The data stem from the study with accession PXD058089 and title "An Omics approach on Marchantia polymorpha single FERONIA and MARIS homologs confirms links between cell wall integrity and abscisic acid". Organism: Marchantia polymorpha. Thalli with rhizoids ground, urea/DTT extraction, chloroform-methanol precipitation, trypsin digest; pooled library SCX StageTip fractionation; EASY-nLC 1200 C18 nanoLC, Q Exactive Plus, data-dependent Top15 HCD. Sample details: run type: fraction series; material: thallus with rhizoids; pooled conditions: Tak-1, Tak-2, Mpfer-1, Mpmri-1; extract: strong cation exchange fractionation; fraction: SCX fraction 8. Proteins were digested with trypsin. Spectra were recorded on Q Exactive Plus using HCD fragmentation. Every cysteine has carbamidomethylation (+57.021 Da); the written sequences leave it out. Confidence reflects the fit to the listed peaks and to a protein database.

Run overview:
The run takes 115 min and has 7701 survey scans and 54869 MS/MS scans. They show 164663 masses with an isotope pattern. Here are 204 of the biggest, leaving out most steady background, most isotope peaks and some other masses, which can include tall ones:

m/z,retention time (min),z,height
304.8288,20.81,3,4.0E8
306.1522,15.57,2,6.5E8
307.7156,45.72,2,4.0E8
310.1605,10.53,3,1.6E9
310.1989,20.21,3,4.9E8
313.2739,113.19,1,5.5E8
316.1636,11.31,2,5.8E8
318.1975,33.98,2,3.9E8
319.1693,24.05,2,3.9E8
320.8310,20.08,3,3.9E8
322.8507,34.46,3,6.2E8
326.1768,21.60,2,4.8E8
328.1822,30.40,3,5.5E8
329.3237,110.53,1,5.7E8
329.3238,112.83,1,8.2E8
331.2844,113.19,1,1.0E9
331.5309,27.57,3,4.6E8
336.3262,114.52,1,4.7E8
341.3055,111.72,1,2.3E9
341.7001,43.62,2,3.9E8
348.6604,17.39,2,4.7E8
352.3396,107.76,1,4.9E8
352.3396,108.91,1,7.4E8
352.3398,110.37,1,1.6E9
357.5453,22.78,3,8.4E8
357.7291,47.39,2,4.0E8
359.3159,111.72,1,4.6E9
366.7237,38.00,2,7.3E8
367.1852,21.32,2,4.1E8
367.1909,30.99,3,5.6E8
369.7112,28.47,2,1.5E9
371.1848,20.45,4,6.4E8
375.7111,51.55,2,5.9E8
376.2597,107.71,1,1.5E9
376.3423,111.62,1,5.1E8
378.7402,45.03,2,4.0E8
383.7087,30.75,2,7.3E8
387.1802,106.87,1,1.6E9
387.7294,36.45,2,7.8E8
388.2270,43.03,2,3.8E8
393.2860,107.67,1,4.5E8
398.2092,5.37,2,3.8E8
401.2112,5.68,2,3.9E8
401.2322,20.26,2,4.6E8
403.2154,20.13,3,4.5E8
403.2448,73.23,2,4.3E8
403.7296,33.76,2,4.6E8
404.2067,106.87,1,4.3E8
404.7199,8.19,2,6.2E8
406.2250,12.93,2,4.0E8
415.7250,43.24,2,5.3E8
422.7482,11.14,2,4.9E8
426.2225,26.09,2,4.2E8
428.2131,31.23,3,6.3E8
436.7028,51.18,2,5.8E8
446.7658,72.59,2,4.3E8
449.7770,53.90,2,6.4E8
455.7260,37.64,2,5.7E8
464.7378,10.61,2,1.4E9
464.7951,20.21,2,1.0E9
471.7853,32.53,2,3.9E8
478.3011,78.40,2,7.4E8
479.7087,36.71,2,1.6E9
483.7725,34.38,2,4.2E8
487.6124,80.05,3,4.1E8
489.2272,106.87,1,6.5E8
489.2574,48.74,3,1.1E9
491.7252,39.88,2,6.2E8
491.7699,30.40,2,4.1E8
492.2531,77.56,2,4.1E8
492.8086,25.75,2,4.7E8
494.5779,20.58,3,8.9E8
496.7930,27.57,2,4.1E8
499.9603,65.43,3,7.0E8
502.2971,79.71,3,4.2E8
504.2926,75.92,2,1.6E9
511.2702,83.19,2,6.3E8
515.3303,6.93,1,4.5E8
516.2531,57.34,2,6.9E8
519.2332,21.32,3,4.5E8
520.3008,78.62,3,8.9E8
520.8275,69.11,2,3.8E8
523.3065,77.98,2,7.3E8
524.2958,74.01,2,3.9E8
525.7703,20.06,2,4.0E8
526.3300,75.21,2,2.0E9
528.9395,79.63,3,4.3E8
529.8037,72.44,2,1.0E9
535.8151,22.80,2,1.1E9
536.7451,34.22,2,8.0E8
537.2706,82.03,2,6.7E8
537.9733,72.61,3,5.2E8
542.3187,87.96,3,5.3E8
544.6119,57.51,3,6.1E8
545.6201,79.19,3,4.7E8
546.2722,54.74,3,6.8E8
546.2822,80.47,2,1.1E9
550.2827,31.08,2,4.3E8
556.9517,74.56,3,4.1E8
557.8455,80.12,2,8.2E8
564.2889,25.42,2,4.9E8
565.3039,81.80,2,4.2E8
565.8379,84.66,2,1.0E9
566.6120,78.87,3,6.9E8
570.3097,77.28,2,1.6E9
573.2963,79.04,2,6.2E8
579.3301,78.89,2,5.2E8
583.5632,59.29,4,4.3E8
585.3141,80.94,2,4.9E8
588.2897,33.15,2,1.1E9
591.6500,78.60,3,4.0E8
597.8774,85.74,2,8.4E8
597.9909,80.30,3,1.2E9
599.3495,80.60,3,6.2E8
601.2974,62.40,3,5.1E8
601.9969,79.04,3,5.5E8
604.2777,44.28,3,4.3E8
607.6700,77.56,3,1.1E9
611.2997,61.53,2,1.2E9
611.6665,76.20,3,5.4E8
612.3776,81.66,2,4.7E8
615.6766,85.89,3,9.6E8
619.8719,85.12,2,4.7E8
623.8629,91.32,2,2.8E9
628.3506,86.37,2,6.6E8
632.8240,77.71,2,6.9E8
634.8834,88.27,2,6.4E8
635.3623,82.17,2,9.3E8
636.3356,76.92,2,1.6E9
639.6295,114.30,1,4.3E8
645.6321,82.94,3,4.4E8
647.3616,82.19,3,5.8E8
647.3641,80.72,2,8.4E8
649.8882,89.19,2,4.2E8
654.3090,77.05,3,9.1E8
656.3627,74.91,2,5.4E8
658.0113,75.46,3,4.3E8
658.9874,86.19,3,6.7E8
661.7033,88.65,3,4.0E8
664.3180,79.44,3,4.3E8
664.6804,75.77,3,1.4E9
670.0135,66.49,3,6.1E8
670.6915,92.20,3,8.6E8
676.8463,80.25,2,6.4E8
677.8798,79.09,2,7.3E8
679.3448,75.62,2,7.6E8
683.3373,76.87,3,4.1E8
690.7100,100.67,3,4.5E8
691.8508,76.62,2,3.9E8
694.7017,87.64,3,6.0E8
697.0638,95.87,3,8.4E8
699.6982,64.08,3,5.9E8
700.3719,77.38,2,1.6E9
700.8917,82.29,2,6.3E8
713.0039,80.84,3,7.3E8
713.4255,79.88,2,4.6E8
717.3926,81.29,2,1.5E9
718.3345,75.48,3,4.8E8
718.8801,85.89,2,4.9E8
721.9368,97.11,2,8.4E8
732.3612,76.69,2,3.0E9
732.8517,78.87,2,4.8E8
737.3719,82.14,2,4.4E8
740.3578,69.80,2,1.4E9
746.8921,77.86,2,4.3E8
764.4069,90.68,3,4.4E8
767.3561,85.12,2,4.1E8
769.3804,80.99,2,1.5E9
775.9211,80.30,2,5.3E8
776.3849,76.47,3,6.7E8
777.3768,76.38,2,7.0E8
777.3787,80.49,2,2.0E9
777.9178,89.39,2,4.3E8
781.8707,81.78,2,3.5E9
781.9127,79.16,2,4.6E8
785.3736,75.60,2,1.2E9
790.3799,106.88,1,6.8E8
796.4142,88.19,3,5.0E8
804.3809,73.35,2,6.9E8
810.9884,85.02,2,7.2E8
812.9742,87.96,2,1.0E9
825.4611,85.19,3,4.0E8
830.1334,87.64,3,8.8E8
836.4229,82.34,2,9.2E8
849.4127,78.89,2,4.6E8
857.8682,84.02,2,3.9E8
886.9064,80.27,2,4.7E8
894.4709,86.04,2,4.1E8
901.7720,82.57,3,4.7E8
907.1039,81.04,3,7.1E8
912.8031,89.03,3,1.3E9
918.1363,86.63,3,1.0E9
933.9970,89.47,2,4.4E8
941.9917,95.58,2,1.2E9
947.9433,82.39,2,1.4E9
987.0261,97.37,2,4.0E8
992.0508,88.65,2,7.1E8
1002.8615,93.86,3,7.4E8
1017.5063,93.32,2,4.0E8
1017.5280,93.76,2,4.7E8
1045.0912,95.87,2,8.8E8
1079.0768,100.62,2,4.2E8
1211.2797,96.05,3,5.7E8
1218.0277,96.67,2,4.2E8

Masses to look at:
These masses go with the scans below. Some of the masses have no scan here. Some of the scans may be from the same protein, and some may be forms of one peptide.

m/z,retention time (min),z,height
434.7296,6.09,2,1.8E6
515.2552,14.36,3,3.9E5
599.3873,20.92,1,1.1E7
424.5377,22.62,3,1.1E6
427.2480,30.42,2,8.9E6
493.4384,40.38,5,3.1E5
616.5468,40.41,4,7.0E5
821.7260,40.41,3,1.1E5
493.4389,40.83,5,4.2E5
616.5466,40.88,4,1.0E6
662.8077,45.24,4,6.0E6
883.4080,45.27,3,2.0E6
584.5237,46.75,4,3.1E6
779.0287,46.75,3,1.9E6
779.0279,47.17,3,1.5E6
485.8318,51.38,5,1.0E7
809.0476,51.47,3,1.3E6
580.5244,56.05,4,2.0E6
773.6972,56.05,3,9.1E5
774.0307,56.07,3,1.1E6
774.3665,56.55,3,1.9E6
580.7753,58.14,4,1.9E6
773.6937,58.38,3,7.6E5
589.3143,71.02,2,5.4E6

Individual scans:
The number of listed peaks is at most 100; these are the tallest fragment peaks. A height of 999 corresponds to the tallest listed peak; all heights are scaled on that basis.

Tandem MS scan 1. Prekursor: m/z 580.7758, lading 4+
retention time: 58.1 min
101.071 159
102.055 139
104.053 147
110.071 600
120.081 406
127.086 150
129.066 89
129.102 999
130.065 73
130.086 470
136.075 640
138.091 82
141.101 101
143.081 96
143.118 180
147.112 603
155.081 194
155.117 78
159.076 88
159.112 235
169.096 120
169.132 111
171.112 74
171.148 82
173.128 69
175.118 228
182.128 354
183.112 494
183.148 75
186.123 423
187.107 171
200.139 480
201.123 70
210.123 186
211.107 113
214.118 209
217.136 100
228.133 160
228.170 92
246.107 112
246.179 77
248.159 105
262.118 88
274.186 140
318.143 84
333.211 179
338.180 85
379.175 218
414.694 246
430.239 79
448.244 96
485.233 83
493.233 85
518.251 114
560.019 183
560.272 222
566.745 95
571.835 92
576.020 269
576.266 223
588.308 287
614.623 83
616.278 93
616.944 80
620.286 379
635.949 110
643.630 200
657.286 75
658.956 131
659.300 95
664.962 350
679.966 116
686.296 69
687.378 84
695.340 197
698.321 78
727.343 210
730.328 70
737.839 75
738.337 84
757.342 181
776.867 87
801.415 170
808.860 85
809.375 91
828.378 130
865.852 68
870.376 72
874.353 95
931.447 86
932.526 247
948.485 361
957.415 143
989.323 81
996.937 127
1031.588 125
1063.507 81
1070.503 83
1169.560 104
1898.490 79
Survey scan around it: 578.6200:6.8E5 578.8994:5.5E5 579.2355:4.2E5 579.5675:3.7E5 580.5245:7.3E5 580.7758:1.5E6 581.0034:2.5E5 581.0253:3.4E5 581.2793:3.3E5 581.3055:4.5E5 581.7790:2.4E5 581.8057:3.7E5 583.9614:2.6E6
Fragment ions: y1 147.112, y2 246.179, y3 333.211, y4 448.244, y6 620.286, y7 757.342, y7 2+ 379.175, y8 828.378, y8 2+ 414.694, y9 957.415, y10 1070.503, y11 1169.560, y13 2+ 727.343, y13 3+ 485.233, y14 2+ 808.860, y16 3+ 616.944, y17 3+ 635.949, y18 2+ 996.937, y18 3+ 664.962, b2 228.133, y1-H2O 129.102, y1-NH3 130.086, y2-H2O 228.170, y13-CH4SO 2+ 695.340, y14-CH4SO 2+ 776.867, b2-H2O 210.123, b2-NH3 211.107, b9-H2O 2+ 493.233, b10-H2O 2+ 566.745, b11-H2O 2+ 616.278, b13-NH3 2+ 737.839, a1 101.071, a2 200.139, parent-H2O 4+ 576.020, parent-NH3 4+ 576.266, int. GT 159.076, int. VS-CO 159.112, int. VS-H2O 169.096, int. VS 187.107, int. SGT 246.107, Imm-E 102.055, Imm-M 104.053, Imm-H 110.071, Imm-Y 136.075, b13-NH3 2+ isotope 738.337
Peptide call: QVVSGTMYHM(+15.99)VIEAHGDDSVK with an M+1 precursor - probable or QVVSGTMYH(+15.99)MVIEAHGDDSVK with an M+1 precursor - unlikely
The peaks do not settle the modification site.
From: Cysteine proteinase inhibitor (AXG93_1713s1030, A0A176VSA5)

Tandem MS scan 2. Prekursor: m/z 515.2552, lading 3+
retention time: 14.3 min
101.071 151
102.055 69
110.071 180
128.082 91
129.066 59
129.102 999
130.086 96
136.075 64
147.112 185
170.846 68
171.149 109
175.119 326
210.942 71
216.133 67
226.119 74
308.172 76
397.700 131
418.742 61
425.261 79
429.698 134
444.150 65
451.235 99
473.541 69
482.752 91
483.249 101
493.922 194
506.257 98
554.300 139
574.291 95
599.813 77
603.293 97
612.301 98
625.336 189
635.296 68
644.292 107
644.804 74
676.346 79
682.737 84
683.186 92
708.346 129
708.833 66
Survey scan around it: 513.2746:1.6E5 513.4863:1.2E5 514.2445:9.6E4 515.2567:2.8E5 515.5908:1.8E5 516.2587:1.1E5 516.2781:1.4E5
Fragment ions: y1 175.119, y3 425.261, y4 554.300, y5 625.336, y11 2+ 708.346, b2 129.066, b6 644.292, y8-H2O 2+ 506.257, y10-H2O 2+ 635.296, y11-CH4SO 2+ 676.346, a2 101.071, parent-CH4SO 3+ 493.922, Imm-E 102.055, Imm-H 110.071
Peptide call: GAKEEEM(+15.99)KAELHR - likely
From: Cysteine proteinase inhibitor (AXG93_1713s1030, A0A176VSA5), if the peptide is right

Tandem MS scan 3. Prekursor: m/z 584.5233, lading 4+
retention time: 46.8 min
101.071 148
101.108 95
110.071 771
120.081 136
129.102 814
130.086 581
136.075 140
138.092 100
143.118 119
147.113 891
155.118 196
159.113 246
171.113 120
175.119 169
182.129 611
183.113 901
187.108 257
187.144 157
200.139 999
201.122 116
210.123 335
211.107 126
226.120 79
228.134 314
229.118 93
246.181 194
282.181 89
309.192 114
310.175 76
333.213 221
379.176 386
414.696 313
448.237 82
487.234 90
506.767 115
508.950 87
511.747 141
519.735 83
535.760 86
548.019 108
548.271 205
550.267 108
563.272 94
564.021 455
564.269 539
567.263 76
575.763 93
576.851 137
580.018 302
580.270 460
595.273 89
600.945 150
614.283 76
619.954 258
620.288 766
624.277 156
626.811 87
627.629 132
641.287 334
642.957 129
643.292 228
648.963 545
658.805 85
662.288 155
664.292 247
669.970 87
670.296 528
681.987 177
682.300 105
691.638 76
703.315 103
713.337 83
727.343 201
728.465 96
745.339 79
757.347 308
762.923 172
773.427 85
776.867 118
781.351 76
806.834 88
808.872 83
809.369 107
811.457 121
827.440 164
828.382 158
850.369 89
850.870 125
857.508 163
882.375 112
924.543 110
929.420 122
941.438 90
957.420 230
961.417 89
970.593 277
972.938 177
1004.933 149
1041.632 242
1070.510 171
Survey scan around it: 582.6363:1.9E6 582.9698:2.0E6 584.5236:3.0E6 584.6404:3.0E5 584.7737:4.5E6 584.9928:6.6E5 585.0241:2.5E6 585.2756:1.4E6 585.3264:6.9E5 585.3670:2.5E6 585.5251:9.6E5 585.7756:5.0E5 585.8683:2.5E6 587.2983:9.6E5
Fragment ions: y1 147.113, y2 246.181, y3 333.213, y4 448.237, y5 563.272, y6 620.288, y7 757.347, y7 2+ 379.176, y8 828.382, y8 2+ 414.696, y9 957.420, y10 1070.510, y10 2+ 535.760, y12 2+ 658.805, y13 2+ 727.343, y14 2+ 808.872, y17 2+ 961.417, y17 3+ 641.287, y18 2+ 1004.933, y18 3+ 670.296, y19 3+ 703.315, b2 228.134, y1-H2O 129.102, y1-NH3 130.086, y12-CH4SO 2+ 626.811, y14-CH4SO 2+ 776.867, y17-CH4SO 2+ 929.420, y18-CH4SO 2+ 972.938, b2-H2O 210.123, b2-NH3 211.107, b3-H2O 309.192, b3-NH3 310.175, b11-H2O 2+ 624.277, b13-H2O 2+ 745.339, b14-NH3 2+ 781.351, a1 101.071, a2 200.139, parent-H2O 4+ 580.018, parent-NH3 4+ 580.270, int. VS-CO 159.113, int. VS 187.108, Imm-K 101.108, Imm-H 110.071, Imm-Y 136.075, y14 2+ isotope 809.369
Peptide call: QVVSGTM(+15.99)YHM(+15.99)VIEAHGDDSVK - confident
From: Cysteine proteinase inhibitor (AXG93_1713s1030, A0A176VSA5)
Likely co-fragmented peptide: KALEAGQILVK (2+, m/z 585.37): y7 728.465, y8 857.508, y9 970.593, y10 1041.632

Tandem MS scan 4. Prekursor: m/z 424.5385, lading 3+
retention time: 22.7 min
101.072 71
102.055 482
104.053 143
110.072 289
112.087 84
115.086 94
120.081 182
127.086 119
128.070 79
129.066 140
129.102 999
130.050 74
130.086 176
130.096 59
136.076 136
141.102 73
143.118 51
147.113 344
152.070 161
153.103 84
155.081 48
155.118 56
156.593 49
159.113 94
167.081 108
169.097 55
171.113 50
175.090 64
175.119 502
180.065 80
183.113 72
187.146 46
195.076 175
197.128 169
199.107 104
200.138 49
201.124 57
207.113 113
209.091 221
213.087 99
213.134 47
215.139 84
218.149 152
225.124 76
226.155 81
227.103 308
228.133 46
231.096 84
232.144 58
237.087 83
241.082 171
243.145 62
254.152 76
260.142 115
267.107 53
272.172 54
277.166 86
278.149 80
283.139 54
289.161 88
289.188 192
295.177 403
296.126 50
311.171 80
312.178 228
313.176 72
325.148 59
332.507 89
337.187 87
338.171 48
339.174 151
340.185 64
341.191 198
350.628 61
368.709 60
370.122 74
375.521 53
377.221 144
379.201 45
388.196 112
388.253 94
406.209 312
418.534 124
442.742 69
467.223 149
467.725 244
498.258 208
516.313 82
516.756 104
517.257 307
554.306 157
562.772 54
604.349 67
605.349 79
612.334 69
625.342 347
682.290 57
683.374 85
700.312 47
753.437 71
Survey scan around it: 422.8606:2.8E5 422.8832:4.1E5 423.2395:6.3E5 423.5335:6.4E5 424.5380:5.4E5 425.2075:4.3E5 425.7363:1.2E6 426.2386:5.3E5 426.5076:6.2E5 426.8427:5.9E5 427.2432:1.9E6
Fragment ions: y1 175.119, y2 312.178, y2 2+ 156.593, y3 2+ 213.134, y4 554.306, y5 625.342, y5 2+ 313.176, y6 753.437, y6 2+ 377.221, y7 2+ 442.742, y6-NH3 2+ 368.709, y8-H2O 2+ 498.258, b2-H2O 241.082, b3-H2O 370.122, a1 102.055, a2 231.096, parent-H2O 3+ 418.534, Imm-M 104.053, Imm-H 110.072, Imm-R-NH3 112.087
Peptide call: EEEMKAELHR - confident
From: Cysteine proteinase inhibitor (AXG93_1713s1030, A0A176VSA5)

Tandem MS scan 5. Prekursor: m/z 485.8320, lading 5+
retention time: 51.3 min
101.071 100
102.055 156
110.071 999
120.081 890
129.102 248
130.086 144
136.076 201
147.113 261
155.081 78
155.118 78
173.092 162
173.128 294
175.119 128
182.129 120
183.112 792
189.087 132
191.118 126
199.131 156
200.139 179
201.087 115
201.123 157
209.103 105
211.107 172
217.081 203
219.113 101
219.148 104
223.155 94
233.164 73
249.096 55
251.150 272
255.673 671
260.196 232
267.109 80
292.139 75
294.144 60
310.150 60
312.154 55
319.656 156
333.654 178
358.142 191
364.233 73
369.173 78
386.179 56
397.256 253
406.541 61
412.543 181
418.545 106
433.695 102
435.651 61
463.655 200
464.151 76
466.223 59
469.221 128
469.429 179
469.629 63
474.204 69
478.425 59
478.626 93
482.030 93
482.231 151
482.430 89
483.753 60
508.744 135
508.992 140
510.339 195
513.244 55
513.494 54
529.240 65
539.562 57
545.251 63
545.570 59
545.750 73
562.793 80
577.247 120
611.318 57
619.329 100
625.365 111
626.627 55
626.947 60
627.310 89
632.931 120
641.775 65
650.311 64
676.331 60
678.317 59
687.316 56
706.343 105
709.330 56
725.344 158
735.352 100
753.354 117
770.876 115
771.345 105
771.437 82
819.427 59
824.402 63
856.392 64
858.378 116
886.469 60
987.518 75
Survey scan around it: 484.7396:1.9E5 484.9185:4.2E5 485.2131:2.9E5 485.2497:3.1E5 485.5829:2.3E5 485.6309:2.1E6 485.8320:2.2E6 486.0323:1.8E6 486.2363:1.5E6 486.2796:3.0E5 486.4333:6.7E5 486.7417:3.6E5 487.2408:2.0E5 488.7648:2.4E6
Fragment ions: y1 147.113, y2 260.196, y3 397.256, y3 2+ 199.131, y4 510.339, y4 2+ 255.673, y5 625.365, y7 886.469, y8 987.518, y9 2+ 562.793, y10 2+ 627.310, y10 3+ 418.545, y12 2+ 735.352, y13 2+ 770.876, y16 3+ 626.627, y17 3+ 650.311, y1-H2O 129.102, y1-NH3 130.086, b2-NH3 211.107, b3-NH3 358.142, b5-H2O 529.240, b6-H2O 2+ 333.654, b7-H2O 2+ 369.173, b8-H2O 2+ 433.695, b11-H2O 2+ 577.247, b12-H2O 2+ 641.775, a1 101.071, a2 200.139, parent-H2O 5+ 482.030, int. TA-H2O 155.081, int. TA 173.092, int. TD-CO 189.087, int. AE 201.087, int. AH 209.103, int. TD 217.081, int. LH-CO 223.155, int. EH-H2O 249.096, int. LH 251.150, int. EH 267.109, int. TAH-H2O 292.139, int. TAH 310.150, int. LHI 364.233, int. FDLH 513.244, Imm-E 102.055, Imm-H 110.071, Imm-F 120.081, parent-H2O 5+ isotope 482.231, parent-H2O 5+ 2nd isotope 482.430
Peptide call: QVM(+15.99)TAHAEATDEHTNFDLHIK with an M+1 precursor - confident
From: Cysteine proteinase inhibitor (AXG93_1713s1030, A0A176VSA5)

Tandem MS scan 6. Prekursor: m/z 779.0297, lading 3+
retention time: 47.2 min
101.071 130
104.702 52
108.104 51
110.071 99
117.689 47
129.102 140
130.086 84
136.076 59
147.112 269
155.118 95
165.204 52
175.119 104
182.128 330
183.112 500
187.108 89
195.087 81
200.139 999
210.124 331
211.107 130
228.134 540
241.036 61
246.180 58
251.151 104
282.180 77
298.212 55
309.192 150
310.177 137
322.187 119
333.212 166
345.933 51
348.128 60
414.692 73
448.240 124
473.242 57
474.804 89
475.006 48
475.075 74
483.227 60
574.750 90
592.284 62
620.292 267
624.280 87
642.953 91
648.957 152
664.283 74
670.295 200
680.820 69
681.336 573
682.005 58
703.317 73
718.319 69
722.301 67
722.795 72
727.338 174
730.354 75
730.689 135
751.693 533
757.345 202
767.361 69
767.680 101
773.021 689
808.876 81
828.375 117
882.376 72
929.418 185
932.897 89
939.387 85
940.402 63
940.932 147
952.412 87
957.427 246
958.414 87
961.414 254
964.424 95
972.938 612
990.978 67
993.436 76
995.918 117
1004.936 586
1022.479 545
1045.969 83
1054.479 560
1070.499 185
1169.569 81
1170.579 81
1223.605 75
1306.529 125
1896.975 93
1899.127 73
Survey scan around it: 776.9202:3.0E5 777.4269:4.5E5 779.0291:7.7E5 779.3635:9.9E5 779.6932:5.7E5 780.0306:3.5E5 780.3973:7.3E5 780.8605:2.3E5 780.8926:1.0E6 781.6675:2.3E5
The same neutral mass as scan 3, in a different charge state and at about the same time. Recurring here: that scan's y9, y10, y13 2+, y14 2+, y17 2+, y18 2+, y18 3+ and y19 3+.
Fragment ions: y1 147.112, y2 246.180, y3 333.212, y4 448.240, y6 620.292, y7 757.345, y8 828.375, y8 2+ 414.692, y9 957.427, y10 1070.499, y11 1169.569, y13 2+ 727.338, y14 2+ 808.876, y15 2+ 882.376, y16 2+ 932.897, y17 2+ 961.414, y18 2+ 1004.936, y18 3+ 670.295, y19 2+ 1054.479, y19 3+ 703.317, b2 228.134, y1-H2O 129.102, y1-NH3 130.086, y9-NH3 940.402, y17-CH4SO 2+ 929.418, y17-H2O 2+ 952.412, y18-CH4SO 2+ 972.938, y18-H2O 2+ 995.918, y19-NH3 2+ 1045.969, b2-H2O 210.124, b2-NH3 211.107, b3-H2O 309.192, b3-NH3 310.177, b10-H2O 2+ 574.750, b11-H2O 2+ 624.280, b12-H2O 2+ 680.820, b18-NH3 2+ 993.436, a1 101.071, a2 200.139, parent-H2O 3+ 773.021, int. VS 187.108, int. HG 195.087, Imm-H 110.071, Imm-Y 136.076, y11 isotope 1170.579
Peptide call: QVVSGTM(+15.99)YHM(+15.99)VIEAHGDDSVK - confident
From: Cysteine proteinase inhibitor (AXG93_1713s1030, A0A176VSA5)

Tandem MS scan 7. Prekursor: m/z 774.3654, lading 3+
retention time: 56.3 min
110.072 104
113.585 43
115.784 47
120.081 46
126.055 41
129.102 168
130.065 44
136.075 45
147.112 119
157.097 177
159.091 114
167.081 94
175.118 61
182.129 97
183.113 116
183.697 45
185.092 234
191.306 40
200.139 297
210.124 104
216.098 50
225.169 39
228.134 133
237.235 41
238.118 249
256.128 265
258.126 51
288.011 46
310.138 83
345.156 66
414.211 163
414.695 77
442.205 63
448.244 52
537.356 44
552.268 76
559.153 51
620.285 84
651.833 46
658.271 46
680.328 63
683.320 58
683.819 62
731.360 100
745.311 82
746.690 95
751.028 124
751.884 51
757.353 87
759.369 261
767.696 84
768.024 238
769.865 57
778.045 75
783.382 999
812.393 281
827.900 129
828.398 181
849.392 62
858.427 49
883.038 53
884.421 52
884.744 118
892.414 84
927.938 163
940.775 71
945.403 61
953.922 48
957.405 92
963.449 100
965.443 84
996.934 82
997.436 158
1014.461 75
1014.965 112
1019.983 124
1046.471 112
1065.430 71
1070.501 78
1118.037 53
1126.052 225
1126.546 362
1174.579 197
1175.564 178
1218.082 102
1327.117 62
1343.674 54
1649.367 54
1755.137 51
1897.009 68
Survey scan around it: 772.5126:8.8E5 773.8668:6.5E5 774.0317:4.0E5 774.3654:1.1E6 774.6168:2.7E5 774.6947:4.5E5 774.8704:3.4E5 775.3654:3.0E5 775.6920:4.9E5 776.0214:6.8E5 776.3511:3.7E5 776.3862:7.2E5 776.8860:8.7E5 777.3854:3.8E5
Fragment ions: y1 147.112, y4 448.244, y6 620.285, y7 757.353, y8 828.398, y8 2+ 414.695, y10 1070.501, y18 2+ 996.934, y19 2+ 1046.471, b2 228.134, y1-H2O 129.102, b2-H2O 210.124, b8-NH3 849.392, a2 200.139, parent-H2O 3+ 767.696, parent-NH3 3+ 768.024, Imm-H 110.072, Imm-Y 136.075, y18 2+ isotope 997.436
Peptide call: QVVSGTMYHM(+15.99)VIEAHGDDSVK with an M+2 precursor - possible or QVVSGTM(+15.99)YHMVIEAHGDDSVK with an M+2 precursor - unlikely
The peaks do not settle the modification site.
From: Cysteine proteinase inhibitor (AXG93_1713s1030, A0A176VSA5)

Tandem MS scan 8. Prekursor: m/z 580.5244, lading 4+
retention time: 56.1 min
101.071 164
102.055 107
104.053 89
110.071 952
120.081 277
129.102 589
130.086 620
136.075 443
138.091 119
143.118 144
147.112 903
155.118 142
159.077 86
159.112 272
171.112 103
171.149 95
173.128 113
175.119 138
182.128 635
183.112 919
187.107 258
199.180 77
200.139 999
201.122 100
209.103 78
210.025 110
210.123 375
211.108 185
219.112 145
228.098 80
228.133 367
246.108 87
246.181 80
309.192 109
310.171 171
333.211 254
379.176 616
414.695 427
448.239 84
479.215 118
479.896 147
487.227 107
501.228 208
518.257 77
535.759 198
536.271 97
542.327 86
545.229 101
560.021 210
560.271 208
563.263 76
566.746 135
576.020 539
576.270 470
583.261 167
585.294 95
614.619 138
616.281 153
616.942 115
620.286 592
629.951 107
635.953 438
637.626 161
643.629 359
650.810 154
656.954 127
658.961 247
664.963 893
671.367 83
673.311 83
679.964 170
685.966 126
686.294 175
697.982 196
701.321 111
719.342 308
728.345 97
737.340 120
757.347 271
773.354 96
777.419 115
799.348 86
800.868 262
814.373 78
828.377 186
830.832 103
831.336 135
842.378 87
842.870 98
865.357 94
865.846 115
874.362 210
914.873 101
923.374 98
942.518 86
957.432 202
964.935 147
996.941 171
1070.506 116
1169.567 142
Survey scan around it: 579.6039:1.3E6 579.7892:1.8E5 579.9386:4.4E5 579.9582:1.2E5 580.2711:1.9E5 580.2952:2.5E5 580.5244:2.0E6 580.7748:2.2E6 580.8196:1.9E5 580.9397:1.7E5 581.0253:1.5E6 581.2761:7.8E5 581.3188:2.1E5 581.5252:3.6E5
Compared with scan 3, this peptide measures about 16.00 Da lighter. Recurring here: that scan's y6, y7, y7 2+, y8, y8 2+, y9, y10 and y10 2+. Moved by the same mass, divided by the ion's charge: that scan's y12 2+ to 650.810, y14 2+ to 800.868, y17 3+ to 635.953, y18 2+ to 996.941, y18 3+ to 664.963.
Fragment ions: y1 147.112, y2 246.181, y3 333.211, y4 448.239, y5 563.263, y6 620.286, y7 757.347, y7 2+ 379.176, y8 828.377, y8 2+ 414.695, y9 957.432, y9 2+ 479.215, y10 1070.506, y10 2+ 535.759, y11 1169.567, y11 2+ 585.294, y12 2+ 650.810, y13 3+ 479.896, y14 2+ 800.868, y15 3+ 583.261, y16 3+ 616.942, y17 3+ 635.953, y18 2+ 996.941, y18 3+ 664.963, y19 3+ 697.982, b2 228.133, b7 719.342, y1-H2O 129.102, y1-NH3 130.086, y18-CH4SO 2+ 964.935, b2-H2O 210.123, b2-NH3 211.108, b3-H2O 309.192, b3-NH3 310.171, b7-H2O 701.321, b9-H2O 2+ 501.228, b10-H2O 2+ 566.746, b11-H2O 2+ 616.281, b12-NH3 2+ 673.311, b13-H2O 2+ 737.340, b14-NH3 2+ 773.354, a1 101.071, a2 200.139, parent-H2O 4+ 576.020, parent-NH3 4+ 576.270, int. GT 159.077, int. VS-CO 159.112, int. VS 187.107, int. AH 209.103, int. SGT-H2O 228.098, int. SGT 246.108, Imm-E 102.055, Imm-M 104.053, Imm-H 110.071, Imm-Y 136.075
Peptide call: QVVSGTM(+15.99)YHMVIEAHGDDSVK - confident
From: Cysteine proteinase inhibitor (AXG93_1713s1030, A0A176VSA5)

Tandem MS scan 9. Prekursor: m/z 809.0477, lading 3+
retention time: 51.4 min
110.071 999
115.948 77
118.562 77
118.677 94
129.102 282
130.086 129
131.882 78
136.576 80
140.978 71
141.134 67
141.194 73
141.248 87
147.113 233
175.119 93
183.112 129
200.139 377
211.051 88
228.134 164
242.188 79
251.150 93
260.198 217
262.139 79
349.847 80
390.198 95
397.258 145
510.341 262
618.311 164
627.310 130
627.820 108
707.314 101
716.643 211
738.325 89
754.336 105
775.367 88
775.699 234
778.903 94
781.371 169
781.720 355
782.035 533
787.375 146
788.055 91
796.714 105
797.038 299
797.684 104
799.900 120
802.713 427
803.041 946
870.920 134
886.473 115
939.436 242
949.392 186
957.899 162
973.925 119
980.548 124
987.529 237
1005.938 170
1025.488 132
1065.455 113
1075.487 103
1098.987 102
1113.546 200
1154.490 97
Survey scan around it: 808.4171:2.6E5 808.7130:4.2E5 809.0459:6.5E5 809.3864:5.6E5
Fragment ions: y1 147.113, y2 260.198, y3 397.258, y4 510.341, y7 886.473, y8 987.529, y10 2+ 627.310, y15 2+ 870.920, y16 2+ 939.436, y18 2+ 1025.488, b2 228.134, b17 2+ 957.899, y1-H2O 129.102, y1-NH3 130.086, y2-H2O 242.188, y10-H2O 2+ 618.311, b7-NH3 738.325, b11-NH3 1154.490, b17-NH3 2+ 949.392, b18-NH3 2+ 1005.938, a2 200.139, parent-H2O 3+ 802.713, parent-NH3 3+ 803.041, int. LH 251.150, Imm-H 110.071
Peptide call: QVM(+15.99)TAHAEATDEHTNFDLHIK with an M+1 precursor - confident
From: Cysteine proteinase inhibitor (AXG93_1713s1030, A0A176VSA5)

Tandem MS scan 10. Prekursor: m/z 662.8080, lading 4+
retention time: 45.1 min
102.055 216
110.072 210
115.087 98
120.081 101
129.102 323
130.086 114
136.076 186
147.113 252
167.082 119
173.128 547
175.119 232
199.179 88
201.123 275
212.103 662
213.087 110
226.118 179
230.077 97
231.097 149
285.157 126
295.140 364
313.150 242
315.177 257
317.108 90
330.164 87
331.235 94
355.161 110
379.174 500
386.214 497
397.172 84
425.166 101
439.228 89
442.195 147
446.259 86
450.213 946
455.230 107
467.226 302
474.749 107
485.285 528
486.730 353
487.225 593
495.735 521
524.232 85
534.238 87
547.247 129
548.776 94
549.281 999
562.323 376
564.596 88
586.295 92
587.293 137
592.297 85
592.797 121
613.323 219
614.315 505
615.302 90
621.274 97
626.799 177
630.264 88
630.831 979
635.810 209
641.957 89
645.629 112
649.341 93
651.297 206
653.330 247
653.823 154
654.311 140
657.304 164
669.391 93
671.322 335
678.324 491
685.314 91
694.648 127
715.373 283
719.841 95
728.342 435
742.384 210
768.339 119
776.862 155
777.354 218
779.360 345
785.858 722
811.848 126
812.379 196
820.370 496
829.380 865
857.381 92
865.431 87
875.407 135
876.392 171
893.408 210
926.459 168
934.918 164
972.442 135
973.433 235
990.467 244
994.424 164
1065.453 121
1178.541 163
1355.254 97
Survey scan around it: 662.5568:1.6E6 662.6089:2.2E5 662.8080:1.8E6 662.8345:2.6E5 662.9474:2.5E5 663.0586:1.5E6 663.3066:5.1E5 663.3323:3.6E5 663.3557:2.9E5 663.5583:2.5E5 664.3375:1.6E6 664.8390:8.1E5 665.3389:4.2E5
Fragment ions: y1 175.119, y3 379.174, y4 450.213, y5 549.281, y6 678.324, y7 779.360, y8 893.408, y9 990.467, y9 2+ 495.735, b2 201.123, b3 330.164, b4 467.226, b6 742.384, b9 2+ 548.776, b10 2+ 592.297, b11 2+ 635.810, b12 2+ 671.322, b13 2+ 728.342, b14 2+ 785.858, b15 2+ 829.380, b17 2+ 934.918, b18 3+ 657.304, y3-CH4SO 315.177, y4-CH4SO 386.214, y5-CH4SO 485.285, y7-CH4SO 715.373, y8-H2O 875.407, y8-NH3 876.392, y9-H2O 972.442, y9-NH3 973.433, y9-H2O 2+ 486.730, y9-NH3 2+ 487.225, b11-H2O 2+ 626.799, b13-NH3 2+ 719.841, b14-H2O 2+ 776.862, b14-NH3 2+ 777.354, b15-H2O 2+ 820.370, a2 173.128, a4 439.228, int. PN 212.103, int. TE-H2O 213.087, int. PQ 226.118, int. ND 230.077, int. TE 231.097, int. PNT-H2O 295.140, int. PNT 313.150, int. NDS 317.108, int. PQE 355.161, int. PQES 442.195, Imm-E 102.055, Imm-H 110.072, Imm-F 120.081, b10 2+ isotope 592.797
Peptide call: SLEHFKPQESSANDSPNTEVAGM(+15.99)R with an M+1 precursor - confident
From: Cysteine proteinase inhibitor (AXG93_1713s1030, A0A176VSA5)

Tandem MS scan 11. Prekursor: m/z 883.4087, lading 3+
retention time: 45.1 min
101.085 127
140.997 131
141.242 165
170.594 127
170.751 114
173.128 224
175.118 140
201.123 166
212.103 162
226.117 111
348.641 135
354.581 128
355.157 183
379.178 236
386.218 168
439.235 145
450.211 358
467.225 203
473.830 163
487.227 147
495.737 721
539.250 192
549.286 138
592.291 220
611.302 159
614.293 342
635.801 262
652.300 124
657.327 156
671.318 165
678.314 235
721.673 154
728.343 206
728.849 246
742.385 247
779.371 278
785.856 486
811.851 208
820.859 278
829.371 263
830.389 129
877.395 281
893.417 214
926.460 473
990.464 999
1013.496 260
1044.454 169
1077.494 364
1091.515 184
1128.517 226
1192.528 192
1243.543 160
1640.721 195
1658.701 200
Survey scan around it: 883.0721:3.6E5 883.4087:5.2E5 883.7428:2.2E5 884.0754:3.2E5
Fragment ions: y1 175.118, y3 379.178, y4 450.211, y5 549.286, y6 678.314, y7 779.371, y8 893.417, y9 990.464, y9 2+ 495.737, y10 1077.494, y10 2+ 539.250, y11 1192.528, b2 201.123, b4 467.225, b5 614.293, b6 742.385, b10 2+ 592.291, b11 2+ 635.801, b12 2+ 671.318, b13 2+ 728.343, b14 2+ 785.856, b15 2+ 829.371, y9-CH4SO 926.460, y9-NH3 2+ 487.227, y10-CH4SO 1013.496, y11-CH4SO 1128.517, b15-NH3 1640.721, b15-NH3 2+ 820.859, a2 173.128, parent-NH3 3+ 877.395, int. PN 212.103, int. PQ 226.117, b13 2+ isotope 728.849
Peptide call: SLEHFKPQESSANDSPNTEVAGM(+15.99)R with an M+1 precursor - confident
From: Cysteine proteinase inhibitor (AXG93_1713s1030, A0A176VSA5)

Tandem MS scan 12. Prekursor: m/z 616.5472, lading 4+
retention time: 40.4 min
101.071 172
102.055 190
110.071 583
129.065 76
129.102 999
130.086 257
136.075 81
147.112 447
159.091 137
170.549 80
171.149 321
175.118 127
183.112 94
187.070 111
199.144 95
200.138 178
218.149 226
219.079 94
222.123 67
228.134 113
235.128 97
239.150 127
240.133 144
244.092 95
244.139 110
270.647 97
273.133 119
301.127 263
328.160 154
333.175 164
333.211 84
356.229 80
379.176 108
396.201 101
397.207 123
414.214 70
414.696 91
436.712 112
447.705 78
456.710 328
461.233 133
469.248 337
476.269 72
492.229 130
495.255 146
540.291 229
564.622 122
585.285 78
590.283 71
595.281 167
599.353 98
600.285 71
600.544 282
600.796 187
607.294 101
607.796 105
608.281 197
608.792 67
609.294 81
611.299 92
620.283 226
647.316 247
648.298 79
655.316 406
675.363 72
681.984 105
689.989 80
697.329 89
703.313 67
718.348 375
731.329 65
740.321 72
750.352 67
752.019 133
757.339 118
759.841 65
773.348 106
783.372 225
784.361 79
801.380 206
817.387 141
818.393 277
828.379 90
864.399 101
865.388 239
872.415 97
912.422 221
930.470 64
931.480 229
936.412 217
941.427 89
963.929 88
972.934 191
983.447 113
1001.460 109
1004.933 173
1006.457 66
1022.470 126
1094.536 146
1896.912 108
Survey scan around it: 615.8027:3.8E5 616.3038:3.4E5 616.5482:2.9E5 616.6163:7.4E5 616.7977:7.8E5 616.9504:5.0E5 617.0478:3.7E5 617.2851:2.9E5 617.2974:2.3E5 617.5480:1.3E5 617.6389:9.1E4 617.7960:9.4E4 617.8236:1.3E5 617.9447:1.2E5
Compared with scan 6, this peptide measures about 128.09 Da heavier. Recurring here: scan 6's y1, y3, y6, y7, y8, y8 2+, y18 2+ and y19 3+. Moved by the same mass: scan 6's b2 to 356.229 (b3 here).
Fragment ions: y1 147.112, y3 333.211, y6 620.283, y7 757.339, y7 2+ 379.176, y8 828.379, y8 2+ 414.696, y11 2+ 585.285, y18 2+ 1004.933, y19 3+ 703.313, b3 356.229, b6 599.353, b12 2+ 697.329, b14 2+ 818.393, y1-H2O 129.102, y1-NH3 130.086, y5-H2O 2+ 273.133, y7-NH3 740.321, y18-CH4SO 2+ 972.934, b2-H2O 239.150, b2-NH3 240.133, parent-CH4SO 4+ 600.544, Imm-Q 101.071, Imm-E 102.055, Imm-H 110.071, Imm-Y 136.075, parent-CH4SO 4+ isotope 600.796
Peptide call: KQVVSGTM(+15.99)YHM(+15.99)VIEAHGDDSVK - probable
From: Cysteine proteinase inhibitor (AXG93_1713s1030, A0A176VSA5)
Likely co-fragmented peptide: RSPQADQEAM(+15.99)AWQDAK (3+, m/z 616.62): y2 218.149, b2 244.139, y3 333.175, y4 461.233, b4 469.248, b6 655.316, y6 718.348, b7 783.372, y8 936.412, b9 983.447

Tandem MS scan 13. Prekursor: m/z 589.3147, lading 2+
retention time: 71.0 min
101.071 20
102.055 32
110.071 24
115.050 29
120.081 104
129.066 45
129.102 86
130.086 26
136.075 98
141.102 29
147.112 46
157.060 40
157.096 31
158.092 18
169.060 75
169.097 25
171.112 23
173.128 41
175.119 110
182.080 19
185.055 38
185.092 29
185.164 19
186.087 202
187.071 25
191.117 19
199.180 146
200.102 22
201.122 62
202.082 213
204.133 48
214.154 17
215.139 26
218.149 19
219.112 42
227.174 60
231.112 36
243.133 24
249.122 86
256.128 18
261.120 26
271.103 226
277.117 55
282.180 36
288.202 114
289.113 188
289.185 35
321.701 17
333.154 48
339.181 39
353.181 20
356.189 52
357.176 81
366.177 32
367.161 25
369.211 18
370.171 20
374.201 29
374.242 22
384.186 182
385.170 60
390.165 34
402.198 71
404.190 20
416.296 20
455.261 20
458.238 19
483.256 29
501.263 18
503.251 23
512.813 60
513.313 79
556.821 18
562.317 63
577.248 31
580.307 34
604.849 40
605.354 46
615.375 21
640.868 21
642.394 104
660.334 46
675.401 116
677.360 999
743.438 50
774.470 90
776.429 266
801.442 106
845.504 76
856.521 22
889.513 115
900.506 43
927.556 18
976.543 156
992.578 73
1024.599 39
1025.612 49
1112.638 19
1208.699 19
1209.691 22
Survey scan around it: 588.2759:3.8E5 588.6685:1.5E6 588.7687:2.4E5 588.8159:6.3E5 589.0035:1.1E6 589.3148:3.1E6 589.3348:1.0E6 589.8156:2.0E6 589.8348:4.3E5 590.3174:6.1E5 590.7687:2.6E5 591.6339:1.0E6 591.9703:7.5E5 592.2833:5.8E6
Fragment ions: y1 175.119, y2 288.202, y4 580.307, y5 677.360, y5 2+ 339.181, y6 776.429, y7 889.513, y8 976.543, b2 202.082, b3 289.113, b4 402.198, b5 501.263, y1-NH3 158.092, y5-NH3 660.334, b2-NH3 185.055, b3-H2O 271.103, b4-H2O 384.186, b4-NH3 385.170, b5-H2O 483.256, a3 261.120, a4 374.201, int. SL-CO 173.128, int. SL 201.122, int. EL-CO 215.139, int. EL 243.133, int. PYE 390.165, int. PYEL 503.251, Imm-E 102.055, Imm-Y 136.075
Peptide call: SNSLVPYELR - confident
From: Cysteine proteinase inhibitor (AXG93_1713s1030, A0A176VSA5)
Likely co-fragmented peptide: LLEEAPSPALTPELRK (3+, m/z 588.67): y1 147.112, b2 227.174, y3 416.296, y5 642.394, y6 743.438, y7 856.521, y8 927.556, y11 1208.699

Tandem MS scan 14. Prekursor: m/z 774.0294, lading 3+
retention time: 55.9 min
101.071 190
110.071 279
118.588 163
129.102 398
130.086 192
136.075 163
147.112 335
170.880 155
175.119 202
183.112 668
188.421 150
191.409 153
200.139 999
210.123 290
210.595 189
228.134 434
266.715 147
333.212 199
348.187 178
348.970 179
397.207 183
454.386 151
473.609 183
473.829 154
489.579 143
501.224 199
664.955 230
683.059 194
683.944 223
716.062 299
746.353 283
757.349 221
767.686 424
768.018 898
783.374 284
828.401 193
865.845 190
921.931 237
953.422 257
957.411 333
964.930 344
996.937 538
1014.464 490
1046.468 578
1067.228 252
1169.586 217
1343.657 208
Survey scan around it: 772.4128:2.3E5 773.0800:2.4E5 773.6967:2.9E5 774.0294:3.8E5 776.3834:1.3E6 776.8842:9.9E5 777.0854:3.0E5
Fragment ions: y1 147.112, y3 333.212, y7 757.349, y9 957.411, y11 1169.586, y17 2+ 953.422, y18 2+ 996.937, y19 2+ 1046.468, b2 228.134, b13 2+ 746.353, y1-H2O 129.102, y1-NH3 130.086, b2-H2O 210.123, b4-NH3 397.207, a1 101.071, a2 200.139, parent-H2O 3+ 767.686, parent-NH3 3+ 768.018, Imm-H 110.071, Imm-Y 136.075
Peptide call: QVVSGTMYHM(+15.99)VIEAHGDDSVK with an M+1 precursor - possible or QVVSGTM(+15.99)YHMVIEAHGDDSVK with an M+1 precursor - unlikely
The peaks do not settle the modification site.
From: Cysteine proteinase inhibitor (AXG93_1713s1030, A0A176VSA5)

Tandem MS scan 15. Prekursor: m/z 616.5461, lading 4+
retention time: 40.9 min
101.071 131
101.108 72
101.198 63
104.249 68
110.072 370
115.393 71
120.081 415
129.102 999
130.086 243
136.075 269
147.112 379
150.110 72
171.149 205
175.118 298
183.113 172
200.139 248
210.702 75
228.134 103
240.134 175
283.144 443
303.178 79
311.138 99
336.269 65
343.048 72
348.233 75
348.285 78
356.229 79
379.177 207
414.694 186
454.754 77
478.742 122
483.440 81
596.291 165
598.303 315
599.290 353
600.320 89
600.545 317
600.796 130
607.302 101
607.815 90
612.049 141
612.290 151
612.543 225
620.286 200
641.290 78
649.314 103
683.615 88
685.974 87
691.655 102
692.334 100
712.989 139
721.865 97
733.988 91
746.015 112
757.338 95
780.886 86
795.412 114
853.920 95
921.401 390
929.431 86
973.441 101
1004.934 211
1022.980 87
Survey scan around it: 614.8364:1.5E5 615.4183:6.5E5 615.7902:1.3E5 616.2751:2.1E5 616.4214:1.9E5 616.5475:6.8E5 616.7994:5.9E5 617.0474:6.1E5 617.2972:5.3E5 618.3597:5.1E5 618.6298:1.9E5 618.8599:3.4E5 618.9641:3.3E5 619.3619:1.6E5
The same precursor as scan 12. Shared peaks include that scan's b3, y1, y6, y7, y7 2+, y8 2+ and y18 2+.
Fragment ions: y1 147.112, y6 620.286, y7 757.338, y7 2+ 379.177, y8 2+ 414.694, y17 3+ 641.290, y18 2+ 1004.934, b3 356.229, b15 2+ 853.920, y1-H2O 129.102, y1-NH3 130.086, b2-NH3 240.134, b2-H2O 2+ 120.081, a1 101.108, parent-CH4SO 4+ 600.545, parent-H2O 4+ 612.049, parent-NH3 4+ 612.290, Imm-Q 101.071, Imm-H 110.072, Imm-Y 136.075, parent-CH4SO 4+ isotope 600.796, parent-NH3 4+ isotope 612.543
Peptide call: KQVVSGTM(+15.99)YHM(+15.99)VIEAHGDDSVK - probable
From: Cysteine proteinase inhibitor (AXG93_1713s1030, A0A176VSA5)

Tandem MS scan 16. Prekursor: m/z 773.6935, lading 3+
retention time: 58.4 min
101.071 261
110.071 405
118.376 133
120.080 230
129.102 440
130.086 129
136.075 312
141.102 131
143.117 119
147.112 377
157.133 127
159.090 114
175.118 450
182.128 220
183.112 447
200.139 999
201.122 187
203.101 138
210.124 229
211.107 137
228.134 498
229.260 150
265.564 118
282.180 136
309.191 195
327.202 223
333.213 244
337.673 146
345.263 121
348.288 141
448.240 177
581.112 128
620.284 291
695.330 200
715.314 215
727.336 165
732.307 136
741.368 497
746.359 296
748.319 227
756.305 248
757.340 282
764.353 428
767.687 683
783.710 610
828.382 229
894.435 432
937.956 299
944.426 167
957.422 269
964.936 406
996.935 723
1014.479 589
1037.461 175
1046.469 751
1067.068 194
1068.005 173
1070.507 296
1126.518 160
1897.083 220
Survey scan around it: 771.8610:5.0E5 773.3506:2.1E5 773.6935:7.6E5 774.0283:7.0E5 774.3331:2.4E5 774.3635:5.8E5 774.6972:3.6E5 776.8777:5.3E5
Same neutral mass as scan 8, at another charge, but 2 min later. A modification may sit on another residue here, which would move the fragments between the two sites. The peaks in common include scan 8's y3, y4, y6, y7, y8, y9, y10 and y18 2+.
Fragment ions: y1 147.112, y3 333.213, y4 448.240, y6 620.284, y7 757.340, y8 828.382, y9 957.422, y10 1070.507, y13 2+ 727.336, y18 2+ 996.935, y19 2+ 1046.469, b2 228.134, b3 327.202, b13 2+ 746.359, b19 2+ 1037.461, y1-H2O 129.102, y1-NH3 130.086, y17-H2O 2+ 944.426, y18-CH4SO 2+ 964.936, y19-CH4SO 2+ 1014.479, b2-H2O 210.124, b2-NH3 211.107, b3-H2O 309.191, a1 101.071, a2 200.139, parent-H2O 3+ 767.687, Imm-H 110.071, Imm-Y 136.075
Peptide call: QVVSGTMYHM(+15.99)VIEAHGDDSVK - probable
From: Cysteine proteinase inhibitor (AXG93_1713s1030, A0A176VSA5)

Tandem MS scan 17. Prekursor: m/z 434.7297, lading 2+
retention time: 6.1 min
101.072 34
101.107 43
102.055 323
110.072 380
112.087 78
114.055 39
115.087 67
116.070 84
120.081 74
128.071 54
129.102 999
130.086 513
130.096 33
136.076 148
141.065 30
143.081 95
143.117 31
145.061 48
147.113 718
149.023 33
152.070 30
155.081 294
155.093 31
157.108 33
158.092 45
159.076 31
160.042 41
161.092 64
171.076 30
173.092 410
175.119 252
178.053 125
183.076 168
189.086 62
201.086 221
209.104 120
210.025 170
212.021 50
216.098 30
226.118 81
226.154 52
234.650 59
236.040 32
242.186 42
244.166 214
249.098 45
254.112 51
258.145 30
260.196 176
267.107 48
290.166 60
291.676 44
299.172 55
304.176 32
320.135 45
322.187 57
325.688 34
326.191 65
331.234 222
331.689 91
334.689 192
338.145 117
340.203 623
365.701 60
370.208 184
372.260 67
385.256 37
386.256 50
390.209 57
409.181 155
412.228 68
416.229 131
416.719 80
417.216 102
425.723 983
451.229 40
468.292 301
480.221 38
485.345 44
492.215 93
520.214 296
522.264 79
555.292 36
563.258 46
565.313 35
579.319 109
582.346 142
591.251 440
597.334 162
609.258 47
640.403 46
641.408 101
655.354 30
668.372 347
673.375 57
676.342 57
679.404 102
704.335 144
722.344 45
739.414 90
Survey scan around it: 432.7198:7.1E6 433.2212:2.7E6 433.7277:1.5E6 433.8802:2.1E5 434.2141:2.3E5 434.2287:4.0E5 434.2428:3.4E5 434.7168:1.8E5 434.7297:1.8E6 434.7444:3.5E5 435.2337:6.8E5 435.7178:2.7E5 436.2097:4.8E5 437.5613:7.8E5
Fragment ions: y1 147.113, y2 260.196, y3 331.234, y4 468.292, y4 2+ 234.650, y5 597.334, y5 2+ 299.172, y6 668.372, y6 2+ 334.689, y7 739.414, y7 2+ 370.208, b2 201.086, b6 609.258, b7 722.344, y1-H2O 129.102, y1-NH3 130.086, y2-H2O 242.186, y5-H2O 579.319, y5-H2O 2+ 290.166, y6-H2O 2+ 325.688, b2-H2O 183.076, b3-H2O 254.112, b5-H2O 520.214, b6-H2O 591.251, b7-H2O 704.335, a1 102.055, a2 173.092, parent-H2O 2+ 425.723, int. AA-CO 115.087, int. AA 143.081, int. HA 209.104, int. EH-H2O 249.098, int. EH 267.107, int. AEH-H2O 320.135, int. HAL 322.187, int. AEH 338.145, int. AAEH 409.181, int. EHAL 451.229, Imm-K 101.107, Imm-H 110.072
Peptide call: EAAEHALK - confident
From: Cysteine proteinase inhibitor (AXG93_1713s1030, A0A176VSA5)

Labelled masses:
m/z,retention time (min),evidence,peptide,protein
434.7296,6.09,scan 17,EAAEHALK,Cysteine proteinase inhibitor (A0A176VSA5)
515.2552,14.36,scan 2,GAKEEEM(+15.99)KAELHR (uncertain),"Cysteine proteinase inhibitor (A0A176VSA5), if the peptide is right"
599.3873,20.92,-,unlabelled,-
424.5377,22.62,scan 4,EEEMKAELHR,Cysteine proteinase inhibitor (A0A176VSA5)
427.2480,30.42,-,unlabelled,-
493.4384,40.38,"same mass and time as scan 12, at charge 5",KQVVSGTM(+15.99)YHM(+15.99)VIEAHGDDSVK,Cysteine proteinase inhibitor (A0A176VSA5)
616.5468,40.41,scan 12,KQVVSGTM(+15.99)YHM(+15.99)VIEAHGDDSVK,Cysteine proteinase inhibitor (A0A176VSA5)
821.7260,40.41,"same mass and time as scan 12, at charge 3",KQVVSGTM(+15.99)YHM(+15.99)VIEAHGDDSVK,Cysteine proteinase inhibitor (A0A176VSA5)
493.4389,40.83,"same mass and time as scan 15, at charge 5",KQVVSGTM(+15.99)YHM(+15.99)VIEAHGDDSVK,Cysteine proteinase inhibitor (A0A176VSA5)
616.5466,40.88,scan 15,KQVVSGTM(+15.99)YHM(+15.99)VIEAHGDDSVK,Cysteine proteinase inhibitor (A0A176VSA5)
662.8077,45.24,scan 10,SLEHFKPQESSANDSPNTEVAGM(+15.99)R with an M+1 precursor,Cysteine proteinase inhibitor (A0A176VSA5)
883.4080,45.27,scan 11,SLEHFKPQESSANDSPNTEVAGM(+15.99)R with an M+1 precursor,Cysteine proteinase inhibitor (A0A176VSA5)
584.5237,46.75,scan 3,QVVSGTM(+15.99)YHM(+15.99)VIEAHGDDSVK,Cysteine proteinase inhibitor (A0A176VSA5)
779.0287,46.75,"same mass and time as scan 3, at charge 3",QVVSGTM(+15.99)YHM(+15.99)VIEAHGDDSVK,Cysteine proteinase inhibitor (A0A176VSA5)
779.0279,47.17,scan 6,QVVSGTM(+15.99)YHM(+15.99)VIEAHGDDSVK,Cysteine proteinase inhibitor (A0A176VSA5)
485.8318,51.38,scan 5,QVM(+15.99)TAHAEATDEHTNFDLHIK with an M+1 precursor,Cysteine proteinase inhibitor (A0A176VSA5)
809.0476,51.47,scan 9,QVM(+15.99)TAHAEATDEHTNFDLHIK with an M+1 precursor,Cysteine proteinase inhibitor (A0A176VSA5)
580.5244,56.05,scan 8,QVVSGTM(+15.99)YHMVIEAHGDDSVK,Cysteine proteinase inhibitor (A0A176VSA5)
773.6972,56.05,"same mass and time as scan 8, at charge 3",QVVSGTM(+15.99)YHMVIEAHGDDSVK,Cysteine proteinase inhibitor (A0A176VSA5)
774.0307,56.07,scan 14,QVVSGTMYHM(+15.99)VIEAHGDDSVK with an M+1 precursor (site uncertain),Cysteine proteinase inhibitor (A0A176VSA5)
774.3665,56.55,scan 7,QVVSGTMYHM(+15.99)VIEAHGDDSVK with an M+2 precursor (site uncertain),Cysteine proteinase inhibitor (A0A176VSA5)
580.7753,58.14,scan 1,QVVSGTMYHM(+15.99)VIEAHGDDSVK with an M+1 precursor (site uncertain),Cysteine proteinase inhibitor (A0A176VSA5)
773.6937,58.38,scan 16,QVVSGTMYHM(+15.99)VIEAHGDDSVK,Cysteine proteinase inhibitor (A0A176VSA5)
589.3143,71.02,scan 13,SNSLVPYELR,Cysteine proteinase inhibitor (A0A176VSA5)

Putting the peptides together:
- Scans 1, 3, 4, 5, 6, 7, 8, 9, 10, 11, 12, 13, 14, 15, 16 and 17: 7 peptides of Cysteine proteinase inhibitor (AXG93_1713s1030, A0A176VSA5). These scans cover residues 292-313, 329-352, 363-370, 376-406 and 413-422 of its 436 residues. Scan 2 may belong here too.